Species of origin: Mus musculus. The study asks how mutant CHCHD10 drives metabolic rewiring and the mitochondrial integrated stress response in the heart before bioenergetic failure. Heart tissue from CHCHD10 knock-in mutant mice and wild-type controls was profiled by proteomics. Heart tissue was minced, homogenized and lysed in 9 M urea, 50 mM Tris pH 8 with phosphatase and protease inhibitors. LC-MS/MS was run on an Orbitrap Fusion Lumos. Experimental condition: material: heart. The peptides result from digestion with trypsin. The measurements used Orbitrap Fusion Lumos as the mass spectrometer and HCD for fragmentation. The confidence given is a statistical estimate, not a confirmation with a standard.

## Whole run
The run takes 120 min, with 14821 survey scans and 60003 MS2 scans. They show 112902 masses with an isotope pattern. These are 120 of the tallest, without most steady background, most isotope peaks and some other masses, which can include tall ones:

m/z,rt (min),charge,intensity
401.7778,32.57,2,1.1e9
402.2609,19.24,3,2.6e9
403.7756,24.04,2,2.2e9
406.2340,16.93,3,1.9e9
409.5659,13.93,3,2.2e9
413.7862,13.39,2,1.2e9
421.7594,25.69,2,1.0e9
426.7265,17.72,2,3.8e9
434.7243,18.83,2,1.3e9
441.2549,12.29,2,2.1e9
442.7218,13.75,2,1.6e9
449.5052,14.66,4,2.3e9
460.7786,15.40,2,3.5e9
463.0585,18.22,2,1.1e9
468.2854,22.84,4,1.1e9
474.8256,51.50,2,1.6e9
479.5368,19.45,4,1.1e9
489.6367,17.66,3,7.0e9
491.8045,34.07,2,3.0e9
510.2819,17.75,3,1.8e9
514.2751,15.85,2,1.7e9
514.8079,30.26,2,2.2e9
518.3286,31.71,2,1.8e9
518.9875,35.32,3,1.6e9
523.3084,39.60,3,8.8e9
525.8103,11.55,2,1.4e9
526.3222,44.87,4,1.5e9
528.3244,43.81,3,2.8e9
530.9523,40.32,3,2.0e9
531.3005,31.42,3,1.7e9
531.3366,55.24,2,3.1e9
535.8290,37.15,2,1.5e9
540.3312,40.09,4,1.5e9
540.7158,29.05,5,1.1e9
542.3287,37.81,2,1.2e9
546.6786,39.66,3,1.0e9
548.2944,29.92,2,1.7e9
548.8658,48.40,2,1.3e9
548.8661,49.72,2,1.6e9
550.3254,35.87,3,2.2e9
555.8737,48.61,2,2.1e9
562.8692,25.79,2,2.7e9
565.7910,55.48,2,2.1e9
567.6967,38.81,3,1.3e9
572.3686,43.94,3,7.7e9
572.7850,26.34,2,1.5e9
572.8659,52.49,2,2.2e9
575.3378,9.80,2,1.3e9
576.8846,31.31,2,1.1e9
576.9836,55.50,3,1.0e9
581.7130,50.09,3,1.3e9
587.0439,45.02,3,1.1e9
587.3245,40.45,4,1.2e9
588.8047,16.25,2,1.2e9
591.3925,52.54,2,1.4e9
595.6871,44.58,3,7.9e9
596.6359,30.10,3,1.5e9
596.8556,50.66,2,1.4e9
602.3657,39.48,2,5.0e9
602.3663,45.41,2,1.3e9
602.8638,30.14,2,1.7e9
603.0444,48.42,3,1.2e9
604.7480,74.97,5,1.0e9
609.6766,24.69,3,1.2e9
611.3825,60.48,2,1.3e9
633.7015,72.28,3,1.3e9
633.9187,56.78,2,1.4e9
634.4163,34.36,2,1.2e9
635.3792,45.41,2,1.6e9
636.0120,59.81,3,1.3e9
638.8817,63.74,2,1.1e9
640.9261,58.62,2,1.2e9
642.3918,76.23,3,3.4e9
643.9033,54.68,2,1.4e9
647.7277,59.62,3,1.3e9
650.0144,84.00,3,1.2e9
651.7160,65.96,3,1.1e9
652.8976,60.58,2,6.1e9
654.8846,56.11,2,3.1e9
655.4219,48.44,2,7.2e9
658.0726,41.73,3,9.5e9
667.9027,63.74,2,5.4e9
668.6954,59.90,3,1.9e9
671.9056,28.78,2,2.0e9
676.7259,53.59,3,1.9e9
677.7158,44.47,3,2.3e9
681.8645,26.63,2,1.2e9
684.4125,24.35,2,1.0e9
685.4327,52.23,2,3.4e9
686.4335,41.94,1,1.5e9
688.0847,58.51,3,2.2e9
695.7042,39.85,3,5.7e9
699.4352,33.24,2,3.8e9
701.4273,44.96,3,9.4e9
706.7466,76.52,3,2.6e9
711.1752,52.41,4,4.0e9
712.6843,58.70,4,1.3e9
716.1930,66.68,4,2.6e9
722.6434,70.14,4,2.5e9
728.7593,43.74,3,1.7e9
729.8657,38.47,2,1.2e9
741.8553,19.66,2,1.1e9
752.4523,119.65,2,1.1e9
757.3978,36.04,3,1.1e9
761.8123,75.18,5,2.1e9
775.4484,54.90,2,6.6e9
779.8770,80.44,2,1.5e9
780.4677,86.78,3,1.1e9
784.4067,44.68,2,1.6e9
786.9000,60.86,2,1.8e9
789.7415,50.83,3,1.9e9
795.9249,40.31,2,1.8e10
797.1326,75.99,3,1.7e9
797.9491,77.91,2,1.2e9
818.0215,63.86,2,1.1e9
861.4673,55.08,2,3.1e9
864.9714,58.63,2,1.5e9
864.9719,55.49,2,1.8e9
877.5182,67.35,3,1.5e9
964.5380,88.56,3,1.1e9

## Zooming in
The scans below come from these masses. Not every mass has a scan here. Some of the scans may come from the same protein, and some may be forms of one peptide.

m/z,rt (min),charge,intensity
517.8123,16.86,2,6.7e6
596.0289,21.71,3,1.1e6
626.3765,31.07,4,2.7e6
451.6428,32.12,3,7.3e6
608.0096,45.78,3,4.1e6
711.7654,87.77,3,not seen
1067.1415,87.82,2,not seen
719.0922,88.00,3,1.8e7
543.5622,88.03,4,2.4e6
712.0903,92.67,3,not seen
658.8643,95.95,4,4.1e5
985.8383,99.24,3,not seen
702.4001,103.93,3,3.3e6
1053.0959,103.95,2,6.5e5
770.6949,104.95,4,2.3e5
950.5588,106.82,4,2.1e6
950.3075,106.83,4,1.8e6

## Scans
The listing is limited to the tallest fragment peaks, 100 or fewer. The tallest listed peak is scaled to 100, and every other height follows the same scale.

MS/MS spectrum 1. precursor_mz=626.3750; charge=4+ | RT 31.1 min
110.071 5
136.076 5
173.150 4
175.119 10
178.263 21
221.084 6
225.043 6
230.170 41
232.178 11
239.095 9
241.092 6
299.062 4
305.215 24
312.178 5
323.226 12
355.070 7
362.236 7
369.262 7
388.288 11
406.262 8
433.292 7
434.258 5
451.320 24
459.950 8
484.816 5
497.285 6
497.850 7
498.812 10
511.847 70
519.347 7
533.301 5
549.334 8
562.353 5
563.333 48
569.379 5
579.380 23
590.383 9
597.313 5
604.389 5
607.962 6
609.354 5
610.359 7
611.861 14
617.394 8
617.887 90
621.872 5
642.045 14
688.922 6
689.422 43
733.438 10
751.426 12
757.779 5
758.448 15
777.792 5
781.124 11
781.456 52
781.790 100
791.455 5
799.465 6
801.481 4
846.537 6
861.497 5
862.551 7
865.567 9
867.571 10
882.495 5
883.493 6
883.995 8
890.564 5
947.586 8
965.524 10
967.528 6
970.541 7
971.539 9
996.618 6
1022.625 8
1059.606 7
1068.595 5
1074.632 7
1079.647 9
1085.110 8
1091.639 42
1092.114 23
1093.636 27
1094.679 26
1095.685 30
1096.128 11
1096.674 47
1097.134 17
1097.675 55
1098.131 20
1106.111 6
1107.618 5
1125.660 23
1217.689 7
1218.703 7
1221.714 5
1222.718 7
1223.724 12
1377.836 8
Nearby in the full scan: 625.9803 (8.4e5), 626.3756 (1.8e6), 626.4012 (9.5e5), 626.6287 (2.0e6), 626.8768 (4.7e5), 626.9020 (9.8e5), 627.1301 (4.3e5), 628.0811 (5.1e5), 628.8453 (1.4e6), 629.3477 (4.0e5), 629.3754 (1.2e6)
Proposed peptide: [TMTpro]-K[TMTpro]GAMEPPK[TMTpro]GN[Deamidated]QK[TMTpro] (95%)
Source protein: Myomesin-1 (Myom1, Q62234)
Fragment matches: tag ion = 305.215, b1 2+ = 369.262, b3 2+ = 433.292, y1 = 451.320, y7 3+ = 459.950, b4 2+ = 498.812, y2-NH3 = 562.353, b5 2+ = 563.333, y2 = 579.380, b6 2+ = 611.861, parent-H2O 4+ = 621.872, b10 3+ = 642.045, y7 2+ = 689.422, y4 = 751.426, y11 2+ = 883.493, y11 2+ 13C = 883.995, b4 = 996.618, b5 = 1125.660, b6 = 1222.718, y7 = 1377.836

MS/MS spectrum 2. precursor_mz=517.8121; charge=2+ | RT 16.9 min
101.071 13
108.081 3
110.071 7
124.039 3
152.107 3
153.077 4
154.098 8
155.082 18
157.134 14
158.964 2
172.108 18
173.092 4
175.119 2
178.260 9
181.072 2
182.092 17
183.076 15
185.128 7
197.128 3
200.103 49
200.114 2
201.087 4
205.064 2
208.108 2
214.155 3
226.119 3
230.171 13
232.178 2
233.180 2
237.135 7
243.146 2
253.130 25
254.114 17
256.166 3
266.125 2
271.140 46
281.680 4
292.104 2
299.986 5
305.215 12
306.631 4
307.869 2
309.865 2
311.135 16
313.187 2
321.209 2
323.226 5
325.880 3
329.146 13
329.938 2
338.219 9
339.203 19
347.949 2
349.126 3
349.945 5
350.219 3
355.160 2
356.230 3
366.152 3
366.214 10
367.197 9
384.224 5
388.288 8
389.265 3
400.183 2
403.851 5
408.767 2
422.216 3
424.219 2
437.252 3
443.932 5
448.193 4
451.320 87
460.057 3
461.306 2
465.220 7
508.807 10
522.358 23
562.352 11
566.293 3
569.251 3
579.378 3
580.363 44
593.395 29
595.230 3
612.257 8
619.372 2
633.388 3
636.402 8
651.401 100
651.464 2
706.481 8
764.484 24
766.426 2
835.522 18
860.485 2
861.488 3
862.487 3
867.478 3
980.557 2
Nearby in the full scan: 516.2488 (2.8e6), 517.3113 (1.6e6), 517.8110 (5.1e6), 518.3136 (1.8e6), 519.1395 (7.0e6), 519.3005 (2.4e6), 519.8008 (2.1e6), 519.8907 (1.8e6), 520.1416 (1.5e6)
Proposed peptide: QAAIAEK[TMTpro] (99%)
Source protein: Myomesin-1 (Myom1, Q62234)
Fragment matches: a1 = 101.071, int(AI-CO) = 157.134, a2 = 172.108, int(AE-CO) = 173.092, b2-H2O = 182.092, b2-NH3 = 183.076, int(AI) = 185.128, b2 = 200.103, int(AE) = 201.087, a3 = 243.146, b3-H2O = 253.130, b3-NH3 = 254.114, int(AAI) = 256.166, b3 = 271.140, tag ion = 305.215, a4 = 356.230, b4-H2O = 366.214, b4-NH3 = 367.197, b4 = 384.224, b5-H2O = 437.252, y1 = 451.320, parent-H2O 2+ = 508.807, y2-H2O = 562.352, b6-H2O = 566.293, y2 = 580.363, y3-H2O = 633.388, y3 = 651.401, y4 = 764.484, y5 = 835.522

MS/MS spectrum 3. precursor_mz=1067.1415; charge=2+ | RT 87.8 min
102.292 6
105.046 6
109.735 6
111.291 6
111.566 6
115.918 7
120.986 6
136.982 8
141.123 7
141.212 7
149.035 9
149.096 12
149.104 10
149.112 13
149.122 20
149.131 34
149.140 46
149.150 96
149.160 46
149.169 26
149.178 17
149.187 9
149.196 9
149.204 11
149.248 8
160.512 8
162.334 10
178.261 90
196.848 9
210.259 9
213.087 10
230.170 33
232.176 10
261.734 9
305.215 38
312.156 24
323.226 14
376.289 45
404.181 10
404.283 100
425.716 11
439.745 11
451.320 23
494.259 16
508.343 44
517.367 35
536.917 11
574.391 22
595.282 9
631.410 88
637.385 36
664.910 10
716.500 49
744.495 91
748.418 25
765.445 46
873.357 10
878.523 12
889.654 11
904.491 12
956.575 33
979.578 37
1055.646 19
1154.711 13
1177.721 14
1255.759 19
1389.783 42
Proposed peptide: [TMTpro]-VLGGLPDVVTIQEGK[TMTpro] (99%)
Source protein: Myomesin-1 (Myom1, Q62234)
Fragment matches: int(PD) = 213.087, tag ion = 305.215, int(PDV) = 312.156, a1 = 376.289, b1 = 404.283, y1 = 451.320, y2 = 508.343, b2 = 517.367, b3 = 574.391, b4 = 631.410, y3 = 637.385, a5 = 716.500, b5 = 744.495, y4-NH3 = 748.418, y4 = 765.445, y5 = 878.523, b7 = 956.575, y6 = 979.578, b8 = 1055.646, b9 = 1154.711, y8 = 1177.721, b10 = 1255.759, y10 = 1389.783

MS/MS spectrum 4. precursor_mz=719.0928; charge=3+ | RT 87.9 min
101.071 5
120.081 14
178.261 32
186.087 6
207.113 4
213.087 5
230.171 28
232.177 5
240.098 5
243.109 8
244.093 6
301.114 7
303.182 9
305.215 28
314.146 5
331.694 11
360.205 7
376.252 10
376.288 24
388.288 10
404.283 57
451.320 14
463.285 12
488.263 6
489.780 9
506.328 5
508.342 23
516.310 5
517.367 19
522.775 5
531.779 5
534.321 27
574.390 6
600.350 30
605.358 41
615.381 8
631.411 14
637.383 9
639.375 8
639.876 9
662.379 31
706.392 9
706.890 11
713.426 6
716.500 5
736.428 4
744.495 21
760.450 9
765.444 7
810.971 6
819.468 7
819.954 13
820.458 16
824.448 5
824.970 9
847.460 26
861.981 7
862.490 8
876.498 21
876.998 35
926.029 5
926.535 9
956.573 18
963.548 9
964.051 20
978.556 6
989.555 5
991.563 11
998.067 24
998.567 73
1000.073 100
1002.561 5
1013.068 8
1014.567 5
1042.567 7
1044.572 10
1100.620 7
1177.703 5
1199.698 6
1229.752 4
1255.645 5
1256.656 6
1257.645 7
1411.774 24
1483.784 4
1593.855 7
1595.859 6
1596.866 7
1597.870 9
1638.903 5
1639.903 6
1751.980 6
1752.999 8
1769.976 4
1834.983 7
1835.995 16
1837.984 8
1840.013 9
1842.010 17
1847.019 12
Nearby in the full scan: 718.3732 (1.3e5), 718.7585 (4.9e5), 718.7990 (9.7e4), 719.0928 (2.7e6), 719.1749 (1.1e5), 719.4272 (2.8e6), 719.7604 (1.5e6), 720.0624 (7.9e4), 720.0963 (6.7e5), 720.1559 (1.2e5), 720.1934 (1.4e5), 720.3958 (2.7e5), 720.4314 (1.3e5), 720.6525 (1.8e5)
Proposed peptide: no peptide assigned

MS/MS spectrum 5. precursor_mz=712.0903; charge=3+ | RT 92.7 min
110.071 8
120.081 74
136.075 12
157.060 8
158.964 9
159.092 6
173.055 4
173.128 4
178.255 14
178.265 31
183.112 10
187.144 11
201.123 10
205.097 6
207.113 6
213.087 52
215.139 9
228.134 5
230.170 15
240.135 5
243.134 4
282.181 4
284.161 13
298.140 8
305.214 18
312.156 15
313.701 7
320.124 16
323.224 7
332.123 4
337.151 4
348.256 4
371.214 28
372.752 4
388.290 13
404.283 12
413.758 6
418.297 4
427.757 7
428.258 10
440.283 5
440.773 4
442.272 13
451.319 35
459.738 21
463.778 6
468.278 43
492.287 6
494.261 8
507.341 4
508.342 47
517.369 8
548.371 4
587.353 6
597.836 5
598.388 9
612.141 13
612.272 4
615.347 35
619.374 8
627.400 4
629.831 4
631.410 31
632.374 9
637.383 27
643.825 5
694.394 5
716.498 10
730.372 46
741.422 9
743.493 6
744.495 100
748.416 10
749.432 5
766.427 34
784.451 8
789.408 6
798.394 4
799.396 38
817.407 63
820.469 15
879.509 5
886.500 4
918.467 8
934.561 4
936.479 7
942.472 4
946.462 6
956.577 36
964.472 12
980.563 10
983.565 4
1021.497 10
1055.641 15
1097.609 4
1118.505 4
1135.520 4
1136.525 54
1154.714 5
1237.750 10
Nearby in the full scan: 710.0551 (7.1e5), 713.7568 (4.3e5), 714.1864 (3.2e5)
Against scan 3, this peptide measures about 0.98 Da heavier. The peaks in common include scan 3's b4, b5, b7, b8, b9, y1, y2 and y3. Moved by the same mass: scan 3's y4 to 766.427, y5 to 879.509, y6 to 980.563.
Proposed peptide: [TMTpro]-VLGGLPDVVTIQ[Deamidated]EGK[TMTpro] (99%)
Source protein: Myomesin-1 (Myom1, Q62234)
Fragment matches: int(LGG) = 228.134, tag ion = 305.214, int(PDV) = 312.156, b1 = 404.283, y1 = 451.319, y2 = 508.342, b2 = 517.369, y3-H2O = 619.374, b4 = 631.410, y3 = 637.383, a5 = 716.498, b5 = 744.495, y4-H2O = 748.416, y4 = 766.427, y5 = 879.509, b7 = 956.577, y6 = 980.563, b8 = 1055.641, b9 = 1154.714, b10-H2O = 1237.750

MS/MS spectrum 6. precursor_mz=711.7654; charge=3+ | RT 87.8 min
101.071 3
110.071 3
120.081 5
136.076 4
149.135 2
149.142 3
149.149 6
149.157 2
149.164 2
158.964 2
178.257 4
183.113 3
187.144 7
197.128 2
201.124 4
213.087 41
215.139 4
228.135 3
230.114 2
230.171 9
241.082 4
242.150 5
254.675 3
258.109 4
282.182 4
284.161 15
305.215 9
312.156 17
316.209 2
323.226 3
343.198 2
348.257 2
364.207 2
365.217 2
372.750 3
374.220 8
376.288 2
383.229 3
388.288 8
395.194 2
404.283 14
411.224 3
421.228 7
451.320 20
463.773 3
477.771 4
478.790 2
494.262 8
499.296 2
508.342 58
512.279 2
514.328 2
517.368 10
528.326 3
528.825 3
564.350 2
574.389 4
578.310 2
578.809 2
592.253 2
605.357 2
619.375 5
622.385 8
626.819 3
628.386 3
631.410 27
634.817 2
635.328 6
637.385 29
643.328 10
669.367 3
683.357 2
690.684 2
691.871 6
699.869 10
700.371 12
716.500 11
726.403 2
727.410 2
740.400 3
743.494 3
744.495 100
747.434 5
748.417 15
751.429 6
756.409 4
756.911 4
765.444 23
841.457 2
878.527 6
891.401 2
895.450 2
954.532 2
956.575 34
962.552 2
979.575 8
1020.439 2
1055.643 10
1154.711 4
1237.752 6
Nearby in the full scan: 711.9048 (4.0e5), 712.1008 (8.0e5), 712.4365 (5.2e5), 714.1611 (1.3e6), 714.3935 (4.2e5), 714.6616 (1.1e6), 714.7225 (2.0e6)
The same neutral mass as scan 3, in a different charge state and at about the same time. The peaks in common include that scan's b8, b9, y1, y2, y3, y4, y5 and y6.
Proposed peptide: [TMTpro]-VLGGLPDVVTIQEGK[TMTpro] (99%)
Source protein: Myomesin-1 (Myom1, Q62234)
Fragment matches: imm. Q = 101.071, int(VT-H2O) = 183.113, int(TI-CO) = 187.144, int(TI-H2O) = 197.128, int(VT) = 201.124, int(PD) = 213.087, int(TI) = 215.139, int(LGG) = 228.135, int(QE-CO) = 230.114, int(IQ) = 242.150, y2 2+ = 254.675, int(QE) = 258.109, tag ion = 305.215, int(PDV) = 312.156, int(TIQ) = 343.198, y4-H2O 2+ = 374.220, a1 = 376.288, y4 2+ = 383.229, b1 = 404.283, int(PDVV) = 411.224, y1 = 451.320, y2 = 508.342, b2 = 517.368, b3 = 574.389, y3-H2O = 619.375, b4 = 631.410, y3 = 637.385, a5 = 716.500, b5 = 744.495, y4-H2O = 747.434, y4-NH3 = 748.417, y4 = 765.444, y5 = 878.527, b7 = 956.575, y6-NH3 = 962.552, y6 = 979.575, b8 = 1055.643, b9 = 1154.711, b10-H2O = 1237.752

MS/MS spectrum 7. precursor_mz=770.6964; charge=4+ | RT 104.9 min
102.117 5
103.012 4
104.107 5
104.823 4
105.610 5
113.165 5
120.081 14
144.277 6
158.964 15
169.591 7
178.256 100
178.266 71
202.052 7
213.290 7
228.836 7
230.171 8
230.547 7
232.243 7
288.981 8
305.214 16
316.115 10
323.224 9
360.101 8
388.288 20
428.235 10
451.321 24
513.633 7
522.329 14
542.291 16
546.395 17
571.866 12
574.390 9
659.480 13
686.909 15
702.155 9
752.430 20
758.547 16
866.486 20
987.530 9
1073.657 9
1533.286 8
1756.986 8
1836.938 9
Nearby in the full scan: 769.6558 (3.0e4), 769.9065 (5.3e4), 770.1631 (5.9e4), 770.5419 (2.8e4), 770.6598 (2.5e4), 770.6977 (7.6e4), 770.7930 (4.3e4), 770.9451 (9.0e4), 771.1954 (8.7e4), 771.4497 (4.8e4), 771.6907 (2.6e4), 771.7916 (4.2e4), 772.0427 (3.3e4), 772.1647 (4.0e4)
Proposed peptide: LK[TMTpro]LVDEAFQDLMTEVC[Carbamidomethyl]K[TMTpro]K[TMTpro] (90%)
Source protein: Myomesin-1 (Myom1, Q62234)
Fragment matches: imm. F = 120.081, tag ion = 305.214, int(DEA) = 316.115, y1 = 451.321, y3 2+ = 522.329, b2 = 546.395, y4 2+ = 571.866, b3 = 659.480, y6 2+ = 686.909, y7 2+ = 752.430, b4 = 758.547, y9 2+ = 866.486, b7 = 1073.657

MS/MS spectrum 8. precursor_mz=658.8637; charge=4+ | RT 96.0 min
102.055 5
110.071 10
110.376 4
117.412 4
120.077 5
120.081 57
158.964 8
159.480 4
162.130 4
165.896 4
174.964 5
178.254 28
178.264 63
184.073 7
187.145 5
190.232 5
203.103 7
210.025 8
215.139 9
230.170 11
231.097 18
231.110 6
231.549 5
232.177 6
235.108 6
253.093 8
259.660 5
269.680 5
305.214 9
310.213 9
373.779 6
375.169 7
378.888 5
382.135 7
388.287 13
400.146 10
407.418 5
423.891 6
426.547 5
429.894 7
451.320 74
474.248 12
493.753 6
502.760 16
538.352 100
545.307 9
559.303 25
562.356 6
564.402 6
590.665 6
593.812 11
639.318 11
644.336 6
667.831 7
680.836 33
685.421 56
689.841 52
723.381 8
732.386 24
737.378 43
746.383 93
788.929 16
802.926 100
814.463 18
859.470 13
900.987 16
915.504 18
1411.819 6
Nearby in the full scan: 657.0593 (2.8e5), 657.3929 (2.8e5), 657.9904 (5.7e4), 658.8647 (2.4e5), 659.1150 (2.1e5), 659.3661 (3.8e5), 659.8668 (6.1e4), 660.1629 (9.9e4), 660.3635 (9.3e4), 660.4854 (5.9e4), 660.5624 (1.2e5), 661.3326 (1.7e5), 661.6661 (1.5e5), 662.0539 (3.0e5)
Proposed peptide: HDFK[TMTpro]DGIC[Carbamidomethyl]TLLITEFSK[TMTpro] (99%)
Source protein: Myomesin-1 (Myom1, Q62234)
Fragment matches: imm. E = 102.055, imm. H = 110.071, imm. F = 120.081, int(TL-CO) = 187.145, int(TE-CO) = 203.103, int(TL) = 215.139, int(TE) = 231.097, int(FS) = 235.108, b2 = 253.093, y2 2+ = 269.680, tag ion = 305.214, int(IC[Carbamidomethyl]T) = 375.169, b8 3+ = 426.547, y1 = 451.320, b5 2+ = 474.248, b6-H2O 2+ = 493.753, b6 2+ = 502.760, y2 = 538.352, b7 2+ = 559.303, b8 2+ = 639.318, b9-H2O 2+ = 680.836, y3 = 685.421, b9 2+ = 689.841, b10-H2O 2+ = 737.378, b10 2+ = 746.383, b11 2+ = 802.926, y4 = 814.463, b12 2+ = 859.470, y13 2+ = 900.987, y5 = 915.504

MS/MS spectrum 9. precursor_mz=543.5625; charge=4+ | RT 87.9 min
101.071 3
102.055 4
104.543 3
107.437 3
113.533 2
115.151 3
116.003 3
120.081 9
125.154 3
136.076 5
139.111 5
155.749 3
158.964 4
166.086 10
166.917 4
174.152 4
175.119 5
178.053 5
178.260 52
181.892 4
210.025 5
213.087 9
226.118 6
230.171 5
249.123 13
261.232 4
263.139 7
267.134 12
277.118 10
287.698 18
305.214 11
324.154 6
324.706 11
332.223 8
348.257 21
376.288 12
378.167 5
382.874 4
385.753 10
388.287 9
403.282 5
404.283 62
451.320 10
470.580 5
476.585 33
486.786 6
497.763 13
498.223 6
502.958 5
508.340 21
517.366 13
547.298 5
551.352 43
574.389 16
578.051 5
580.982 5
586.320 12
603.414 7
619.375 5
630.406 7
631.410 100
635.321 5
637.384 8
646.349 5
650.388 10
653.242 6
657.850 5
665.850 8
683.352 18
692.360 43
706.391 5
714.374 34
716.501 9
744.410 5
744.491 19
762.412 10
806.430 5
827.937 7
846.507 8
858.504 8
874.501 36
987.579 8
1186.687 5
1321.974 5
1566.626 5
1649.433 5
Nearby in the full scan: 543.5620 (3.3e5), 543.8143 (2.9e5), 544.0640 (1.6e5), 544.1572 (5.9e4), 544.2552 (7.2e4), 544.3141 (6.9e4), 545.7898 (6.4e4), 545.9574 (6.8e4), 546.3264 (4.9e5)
Relative to scan 6, this peptide measures about 37.95 Da heavier. Shared peaks include scan 6's b1, b2, b3, b4, b5, y1, y2 and y3.
Proposed peptide: [TMTpro]-VLGGLPDVVTIQEGK[TMTpro] + a calcium ion in place of two protons (+37.947 Da) (site open) (90%)
Source protein: Myomesin-1 (Myom1, Q62234)
Fragment matches: imm. Q = 101.071, imm. E = 102.055, tag ion = 305.214, a1 = 376.288, b1 = 404.283, y1 = 451.320, y2 = 508.340, b2 = 517.366, b3 = 574.389, a4 = 603.414, y3-H2O = 619.375, b4 = 631.410, y3 = 637.384, y9 2+ = 665.850, y10 2+ = 714.374, a5 = 716.501, b5 = 744.491, y13 2+ = 827.937

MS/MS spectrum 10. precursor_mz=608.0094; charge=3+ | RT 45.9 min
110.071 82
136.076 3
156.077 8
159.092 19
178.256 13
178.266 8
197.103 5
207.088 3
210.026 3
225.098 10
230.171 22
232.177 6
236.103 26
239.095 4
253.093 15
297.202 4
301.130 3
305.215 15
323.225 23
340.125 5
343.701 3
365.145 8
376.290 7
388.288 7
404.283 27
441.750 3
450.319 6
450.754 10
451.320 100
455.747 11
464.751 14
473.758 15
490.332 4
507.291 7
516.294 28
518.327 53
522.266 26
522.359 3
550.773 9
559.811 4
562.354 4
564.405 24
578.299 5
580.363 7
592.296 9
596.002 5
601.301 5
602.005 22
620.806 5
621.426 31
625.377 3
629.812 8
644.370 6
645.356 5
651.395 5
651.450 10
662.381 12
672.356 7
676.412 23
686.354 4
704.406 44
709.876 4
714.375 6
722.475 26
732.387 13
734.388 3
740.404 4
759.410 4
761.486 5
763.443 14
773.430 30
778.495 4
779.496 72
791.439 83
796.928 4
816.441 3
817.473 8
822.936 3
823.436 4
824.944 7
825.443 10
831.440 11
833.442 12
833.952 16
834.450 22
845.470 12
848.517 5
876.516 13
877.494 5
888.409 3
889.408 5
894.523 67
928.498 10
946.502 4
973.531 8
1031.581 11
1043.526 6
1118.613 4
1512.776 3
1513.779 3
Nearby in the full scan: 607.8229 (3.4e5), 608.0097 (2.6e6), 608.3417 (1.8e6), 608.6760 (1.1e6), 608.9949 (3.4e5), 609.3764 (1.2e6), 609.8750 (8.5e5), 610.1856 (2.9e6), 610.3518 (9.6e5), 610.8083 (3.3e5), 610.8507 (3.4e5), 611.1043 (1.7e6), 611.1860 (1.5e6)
Proposed peptide: [TMTpro]-VNWSHN[Deamidated]GTGIK[TMTpro] (99%)
Source protein: Myomesin-1 (Myom1, Q62234)
Fragment matches: imm. H = 110.071, imm. W = 159.092, int(SH-CO) = 197.103, int(SH-H2O) = 207.088, int(SH) = 225.098, int(HN[Deamidated]) = 253.093, int(NW) = 301.130, tag ion = 305.215, int(SHN[Deamidated]) = 340.125, a1 = 376.290, b1 = 404.283, y1 = 451.320, b5-H2O 2+ = 455.747, b5 2+ = 464.751, a2 = 490.332, y7-H2O 2+ = 507.291, y7 2+ = 516.294, b2 = 518.327, b6 2+ = 522.266, b7 2+ = 550.773, y8 2+ = 559.811, y2 = 564.405, b8-H2O 2+ = 592.296, b8 2+ = 601.301, parent-H2O 3+ = 602.005, b9-H2O 2+ = 620.806, y3 = 621.426, b9 2+ = 629.812, a3 = 676.412, b10 2+ = 686.354, b3 = 704.406, y10 2+ = 709.876, y4 = 722.475, y5-H2O = 761.486, a4 = 763.443, b4-H2O = 773.430, y5 = 779.496, b4 = 791.439, y6-H2O = 876.516, y6-NH3 = 877.494, y6 = 894.523, b5 = 928.498, y7 = 1031.581, b6 = 1043.526, y8 = 1118.613

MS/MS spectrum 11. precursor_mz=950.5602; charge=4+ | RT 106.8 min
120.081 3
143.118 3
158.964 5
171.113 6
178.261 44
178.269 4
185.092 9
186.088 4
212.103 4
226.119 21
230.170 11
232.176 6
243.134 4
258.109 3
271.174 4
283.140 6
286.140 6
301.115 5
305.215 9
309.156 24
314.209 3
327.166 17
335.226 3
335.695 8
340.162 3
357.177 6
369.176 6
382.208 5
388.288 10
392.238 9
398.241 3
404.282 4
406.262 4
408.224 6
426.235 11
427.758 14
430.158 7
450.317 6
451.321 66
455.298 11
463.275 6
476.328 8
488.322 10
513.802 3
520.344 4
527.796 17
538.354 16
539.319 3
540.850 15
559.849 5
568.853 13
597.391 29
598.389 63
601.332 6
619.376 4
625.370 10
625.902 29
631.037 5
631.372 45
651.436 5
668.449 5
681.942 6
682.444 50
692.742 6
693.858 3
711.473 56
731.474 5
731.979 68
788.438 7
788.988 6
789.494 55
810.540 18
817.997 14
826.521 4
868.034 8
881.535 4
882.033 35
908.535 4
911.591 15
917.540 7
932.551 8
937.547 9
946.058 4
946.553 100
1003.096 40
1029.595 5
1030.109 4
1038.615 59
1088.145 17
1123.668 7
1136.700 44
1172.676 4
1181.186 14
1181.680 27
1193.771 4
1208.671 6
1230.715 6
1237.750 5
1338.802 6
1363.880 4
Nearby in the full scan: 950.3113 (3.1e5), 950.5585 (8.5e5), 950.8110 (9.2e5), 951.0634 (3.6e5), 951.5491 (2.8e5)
Proposed peptide: [TMTpro]-TLK[TMTpro]ELGLVDGQELAVADVTTPQTVLFK[TMTpro] via the M+1 peak (99%)
Source protein: NEDD8-activating enzyme E1 catalytic subunit (Uba3, Q8C878)
Fragment matches: imm. F = 120.081, int(LG-CO) = 143.118, int(LG) = 171.113, int(GQ) = 186.088, int(PQ) = 226.119, int(EL) = 243.134, int(QE) = 258.109, int(VAD) = 286.140, int(DGQ) = 301.115, tag ion = 305.215, int(TPQ-H2O) = 309.156, int(TVL) = 314.209, int(TPQ) = 327.166, int(AVAD) = 357.177, b1 = 406.262, int(PQTV) = 426.235, int(DGQE) = 430.158, y1 = 451.321, b3 2+ = 476.328, int(PQTVL) = 539.319, b4 2+ = 540.850, y7-H2O 2+ = 559.849, y7 2+ = 568.853, b5 2+ = 597.391, y2 = 598.389, y8 2+ = 619.376, b6 2+ = 625.902, b7 2+ = 682.444, y3 = 711.473, b8 2+ = 731.979, b9 2+ = 789.494, y4 = 810.540, b10 2+ = 817.997, b11 2+ = 882.033, y5 = 911.591, b12-H2O 2+ = 937.547, parent-NH3 4+ = 946.058, b12 2+ = 946.553, b13 2+ = 1003.096, b14-NH3 2+ = 1030.109, b14 2+ = 1038.615, b15 2+ = 1088.145, b16 2+ = 1123.668, y7 = 1136.700, b17-NH3 2+ = 1172.676, b17 2+ = 1181.186, b17 2+ 13C = 1181.680, b5 = 1193.771, b18 2+ = 1230.715, y8 = 1237.750, y9 = 1338.802, b7 = 1363.880

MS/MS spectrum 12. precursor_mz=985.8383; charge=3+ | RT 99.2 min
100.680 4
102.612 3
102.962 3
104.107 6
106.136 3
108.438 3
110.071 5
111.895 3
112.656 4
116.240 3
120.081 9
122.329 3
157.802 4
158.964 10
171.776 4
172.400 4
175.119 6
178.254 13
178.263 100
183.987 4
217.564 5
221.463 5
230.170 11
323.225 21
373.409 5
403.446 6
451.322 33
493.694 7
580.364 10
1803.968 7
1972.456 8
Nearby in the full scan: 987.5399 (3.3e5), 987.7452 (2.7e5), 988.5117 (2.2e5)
Proposed peptide: not identified

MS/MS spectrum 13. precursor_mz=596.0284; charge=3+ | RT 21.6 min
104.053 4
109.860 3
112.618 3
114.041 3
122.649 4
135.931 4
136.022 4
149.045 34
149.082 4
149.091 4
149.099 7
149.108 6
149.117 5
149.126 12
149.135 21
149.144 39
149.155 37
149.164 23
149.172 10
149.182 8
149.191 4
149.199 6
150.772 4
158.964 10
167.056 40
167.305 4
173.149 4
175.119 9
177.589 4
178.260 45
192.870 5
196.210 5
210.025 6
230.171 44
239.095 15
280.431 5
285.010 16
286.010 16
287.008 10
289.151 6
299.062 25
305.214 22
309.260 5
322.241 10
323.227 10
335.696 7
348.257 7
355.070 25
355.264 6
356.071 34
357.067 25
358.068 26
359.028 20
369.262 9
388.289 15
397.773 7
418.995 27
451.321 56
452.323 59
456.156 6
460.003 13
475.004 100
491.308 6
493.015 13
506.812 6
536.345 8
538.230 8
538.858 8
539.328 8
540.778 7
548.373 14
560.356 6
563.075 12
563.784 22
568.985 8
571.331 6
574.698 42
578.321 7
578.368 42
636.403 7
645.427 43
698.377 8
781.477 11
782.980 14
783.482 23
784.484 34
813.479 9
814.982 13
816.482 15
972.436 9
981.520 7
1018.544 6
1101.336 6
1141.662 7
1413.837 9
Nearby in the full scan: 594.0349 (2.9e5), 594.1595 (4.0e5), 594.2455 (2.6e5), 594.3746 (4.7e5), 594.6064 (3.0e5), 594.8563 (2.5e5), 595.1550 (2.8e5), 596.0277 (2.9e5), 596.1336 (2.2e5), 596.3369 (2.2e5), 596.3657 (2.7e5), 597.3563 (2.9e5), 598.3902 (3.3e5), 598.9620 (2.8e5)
Proposed peptide: [TMTpro]-K[TMTpro]GAM[Oxidation]EPPK[TMTpro] (90%)
Source protein: Myomesin-1 (Myom1, Q62234)
Fragment matches: imm. M = 104.053, tag ion = 305.214, b1 2+ = 369.262, b2 2+ = 397.773, y1 = 451.321, b4 2+ = 506.812, y2 = 548.373, b5 2+ = 571.331, parent-CH4SO 3+ = 574.698, y3 = 645.427, b5 = 1141.662

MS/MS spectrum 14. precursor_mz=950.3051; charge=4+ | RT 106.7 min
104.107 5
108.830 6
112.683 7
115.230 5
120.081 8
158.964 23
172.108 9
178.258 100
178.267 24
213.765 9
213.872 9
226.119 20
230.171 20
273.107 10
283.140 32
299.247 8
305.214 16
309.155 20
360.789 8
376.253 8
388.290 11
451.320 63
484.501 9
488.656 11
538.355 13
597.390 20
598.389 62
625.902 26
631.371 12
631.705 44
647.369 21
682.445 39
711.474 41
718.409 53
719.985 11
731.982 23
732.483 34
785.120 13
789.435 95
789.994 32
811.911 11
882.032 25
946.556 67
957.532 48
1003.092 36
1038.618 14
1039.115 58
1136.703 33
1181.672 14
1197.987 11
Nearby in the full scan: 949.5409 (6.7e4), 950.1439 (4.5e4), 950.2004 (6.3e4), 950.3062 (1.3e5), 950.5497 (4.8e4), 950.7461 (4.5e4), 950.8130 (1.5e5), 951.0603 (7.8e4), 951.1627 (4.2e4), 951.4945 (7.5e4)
Proposed peptide: [TMTpro]-TLK[TMTpro]ELGLVDGQELAVADVTTPQTVLFK[TMTpro] (90%)
Source protein: NEDD8-activating enzyme E1 catalytic subunit (Uba3, Q8C878)
Fragment matches: imm. F = 120.081, tag ion = 305.214, y1 = 451.320, b5 2+ = 597.390, y2 = 598.389, b6 2+ = 625.902, b7 2+ = 682.445, y3 = 711.474, b8 2+ = 731.982, b8 2+ 13C = 732.483, b11 2+ = 882.032, b12 2+ = 946.556, b13 2+ = 1003.092, b14 2+ = 1038.618, y7 = 1136.703

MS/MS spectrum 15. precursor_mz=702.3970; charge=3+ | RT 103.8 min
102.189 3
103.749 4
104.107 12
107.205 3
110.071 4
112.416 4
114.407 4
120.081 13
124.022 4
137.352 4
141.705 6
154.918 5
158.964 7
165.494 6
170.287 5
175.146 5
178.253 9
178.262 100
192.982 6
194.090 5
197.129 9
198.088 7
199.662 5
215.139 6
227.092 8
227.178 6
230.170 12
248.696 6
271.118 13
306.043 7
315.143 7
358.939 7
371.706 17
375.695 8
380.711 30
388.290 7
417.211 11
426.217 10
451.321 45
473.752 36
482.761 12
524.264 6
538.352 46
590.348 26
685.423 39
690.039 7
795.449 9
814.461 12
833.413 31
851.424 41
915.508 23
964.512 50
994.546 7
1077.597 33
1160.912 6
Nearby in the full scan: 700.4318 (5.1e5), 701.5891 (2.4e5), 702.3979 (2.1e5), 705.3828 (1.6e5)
Against scan 8, the neutral mass is about 527.26 Da lighter. The peaks in common include that scan's y1, y2, y3, y4 and y5.
Proposed peptide: [TMTpro]-DGIC[Carbamidomethyl]TLLITEFSK[TMTpro] (99%)
Source protein: Myomesin-1 (Myom1, Q62234)
Fragment matches: imm. F = 120.081, int(TL-H2O) = 197.129, int(TL) = 215.139, int(LL) = 227.178, y1 = 451.321, y2 = 538.352, b3 = 590.348, y3 = 685.423, y4 = 814.461, b5-H2O = 833.413, b5 = 851.424, y5 = 915.508, b6 = 964.512, b7 = 1077.597

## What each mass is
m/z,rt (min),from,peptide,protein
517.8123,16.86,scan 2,QAAIAEK[TMTpro],Myom1
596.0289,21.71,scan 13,[TMTpro]-K[TMTpro]GAM[Oxidation]EPPK[TMTpro],Myom1
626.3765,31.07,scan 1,[TMTpro]-K[TMTpro]GAMEPPK[TMTpro]GN[Deamidated]QK[TMTpro],Myom1
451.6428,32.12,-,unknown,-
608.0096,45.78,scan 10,[TMTpro]-VNWSHN[Deamidated]GTGIK[TMTpro],Myom1
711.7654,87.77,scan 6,[TMTpro]-VLGGLPDVVTIQEGK[TMTpro],Myom1
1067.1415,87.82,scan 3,[TMTpro]-VLGGLPDVVTIQEGK[TMTpro],Myom1
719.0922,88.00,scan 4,unknown,-
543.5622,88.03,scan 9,"[TMTpro]-VLGGLPDVVTIQEGK[TMTpro] plus a calcium ion in place of two protons (+37.947 Da), site not determined",Myom1
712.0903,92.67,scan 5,[TMTpro]-VLGGLPDVVTIQ[Deamidated]EGK[TMTpro],Myom1
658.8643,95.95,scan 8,HDFK[TMTpro]DGIC[Carbamidomethyl]TLLITEFSK[TMTpro],Myom1
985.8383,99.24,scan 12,unknown,-
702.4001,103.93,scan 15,[TMTpro]-DGIC[Carbamidomethyl]TLLITEFSK[TMTpro],Myom1
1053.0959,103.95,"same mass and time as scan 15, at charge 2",[TMTpro]-DGIC[Carbamidomethyl]TLLITEFSK[TMTpro],Myom1
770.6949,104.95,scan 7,LK[TMTpro]LVDEAFQDLMTEVC[Carbamidomethyl]K[TMTpro]K[TMTpro],Myom1
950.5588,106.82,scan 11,[TMTpro]-TLK[TMTpro]ELGLVDGQELAVADVTTPQTVLFK[TMTpro] via the M+1 peak,Uba3
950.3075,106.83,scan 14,[TMTpro]-TLK[TMTpro]ELGLVDGQELAVADVTTPQTVLFK[TMTpro],Uba3

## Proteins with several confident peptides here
- Scans 1, 2, 3, 5, 6, 7, 8, 9, 10, 13 and 15: 8 peptides of Myomesin-1 (Myom1, Q62234). These scans cover residues 1386-1402, 1423-1440, 1472-1482, 1545-1551, 1556-1570 and 1654-1665 of its 1667 residues.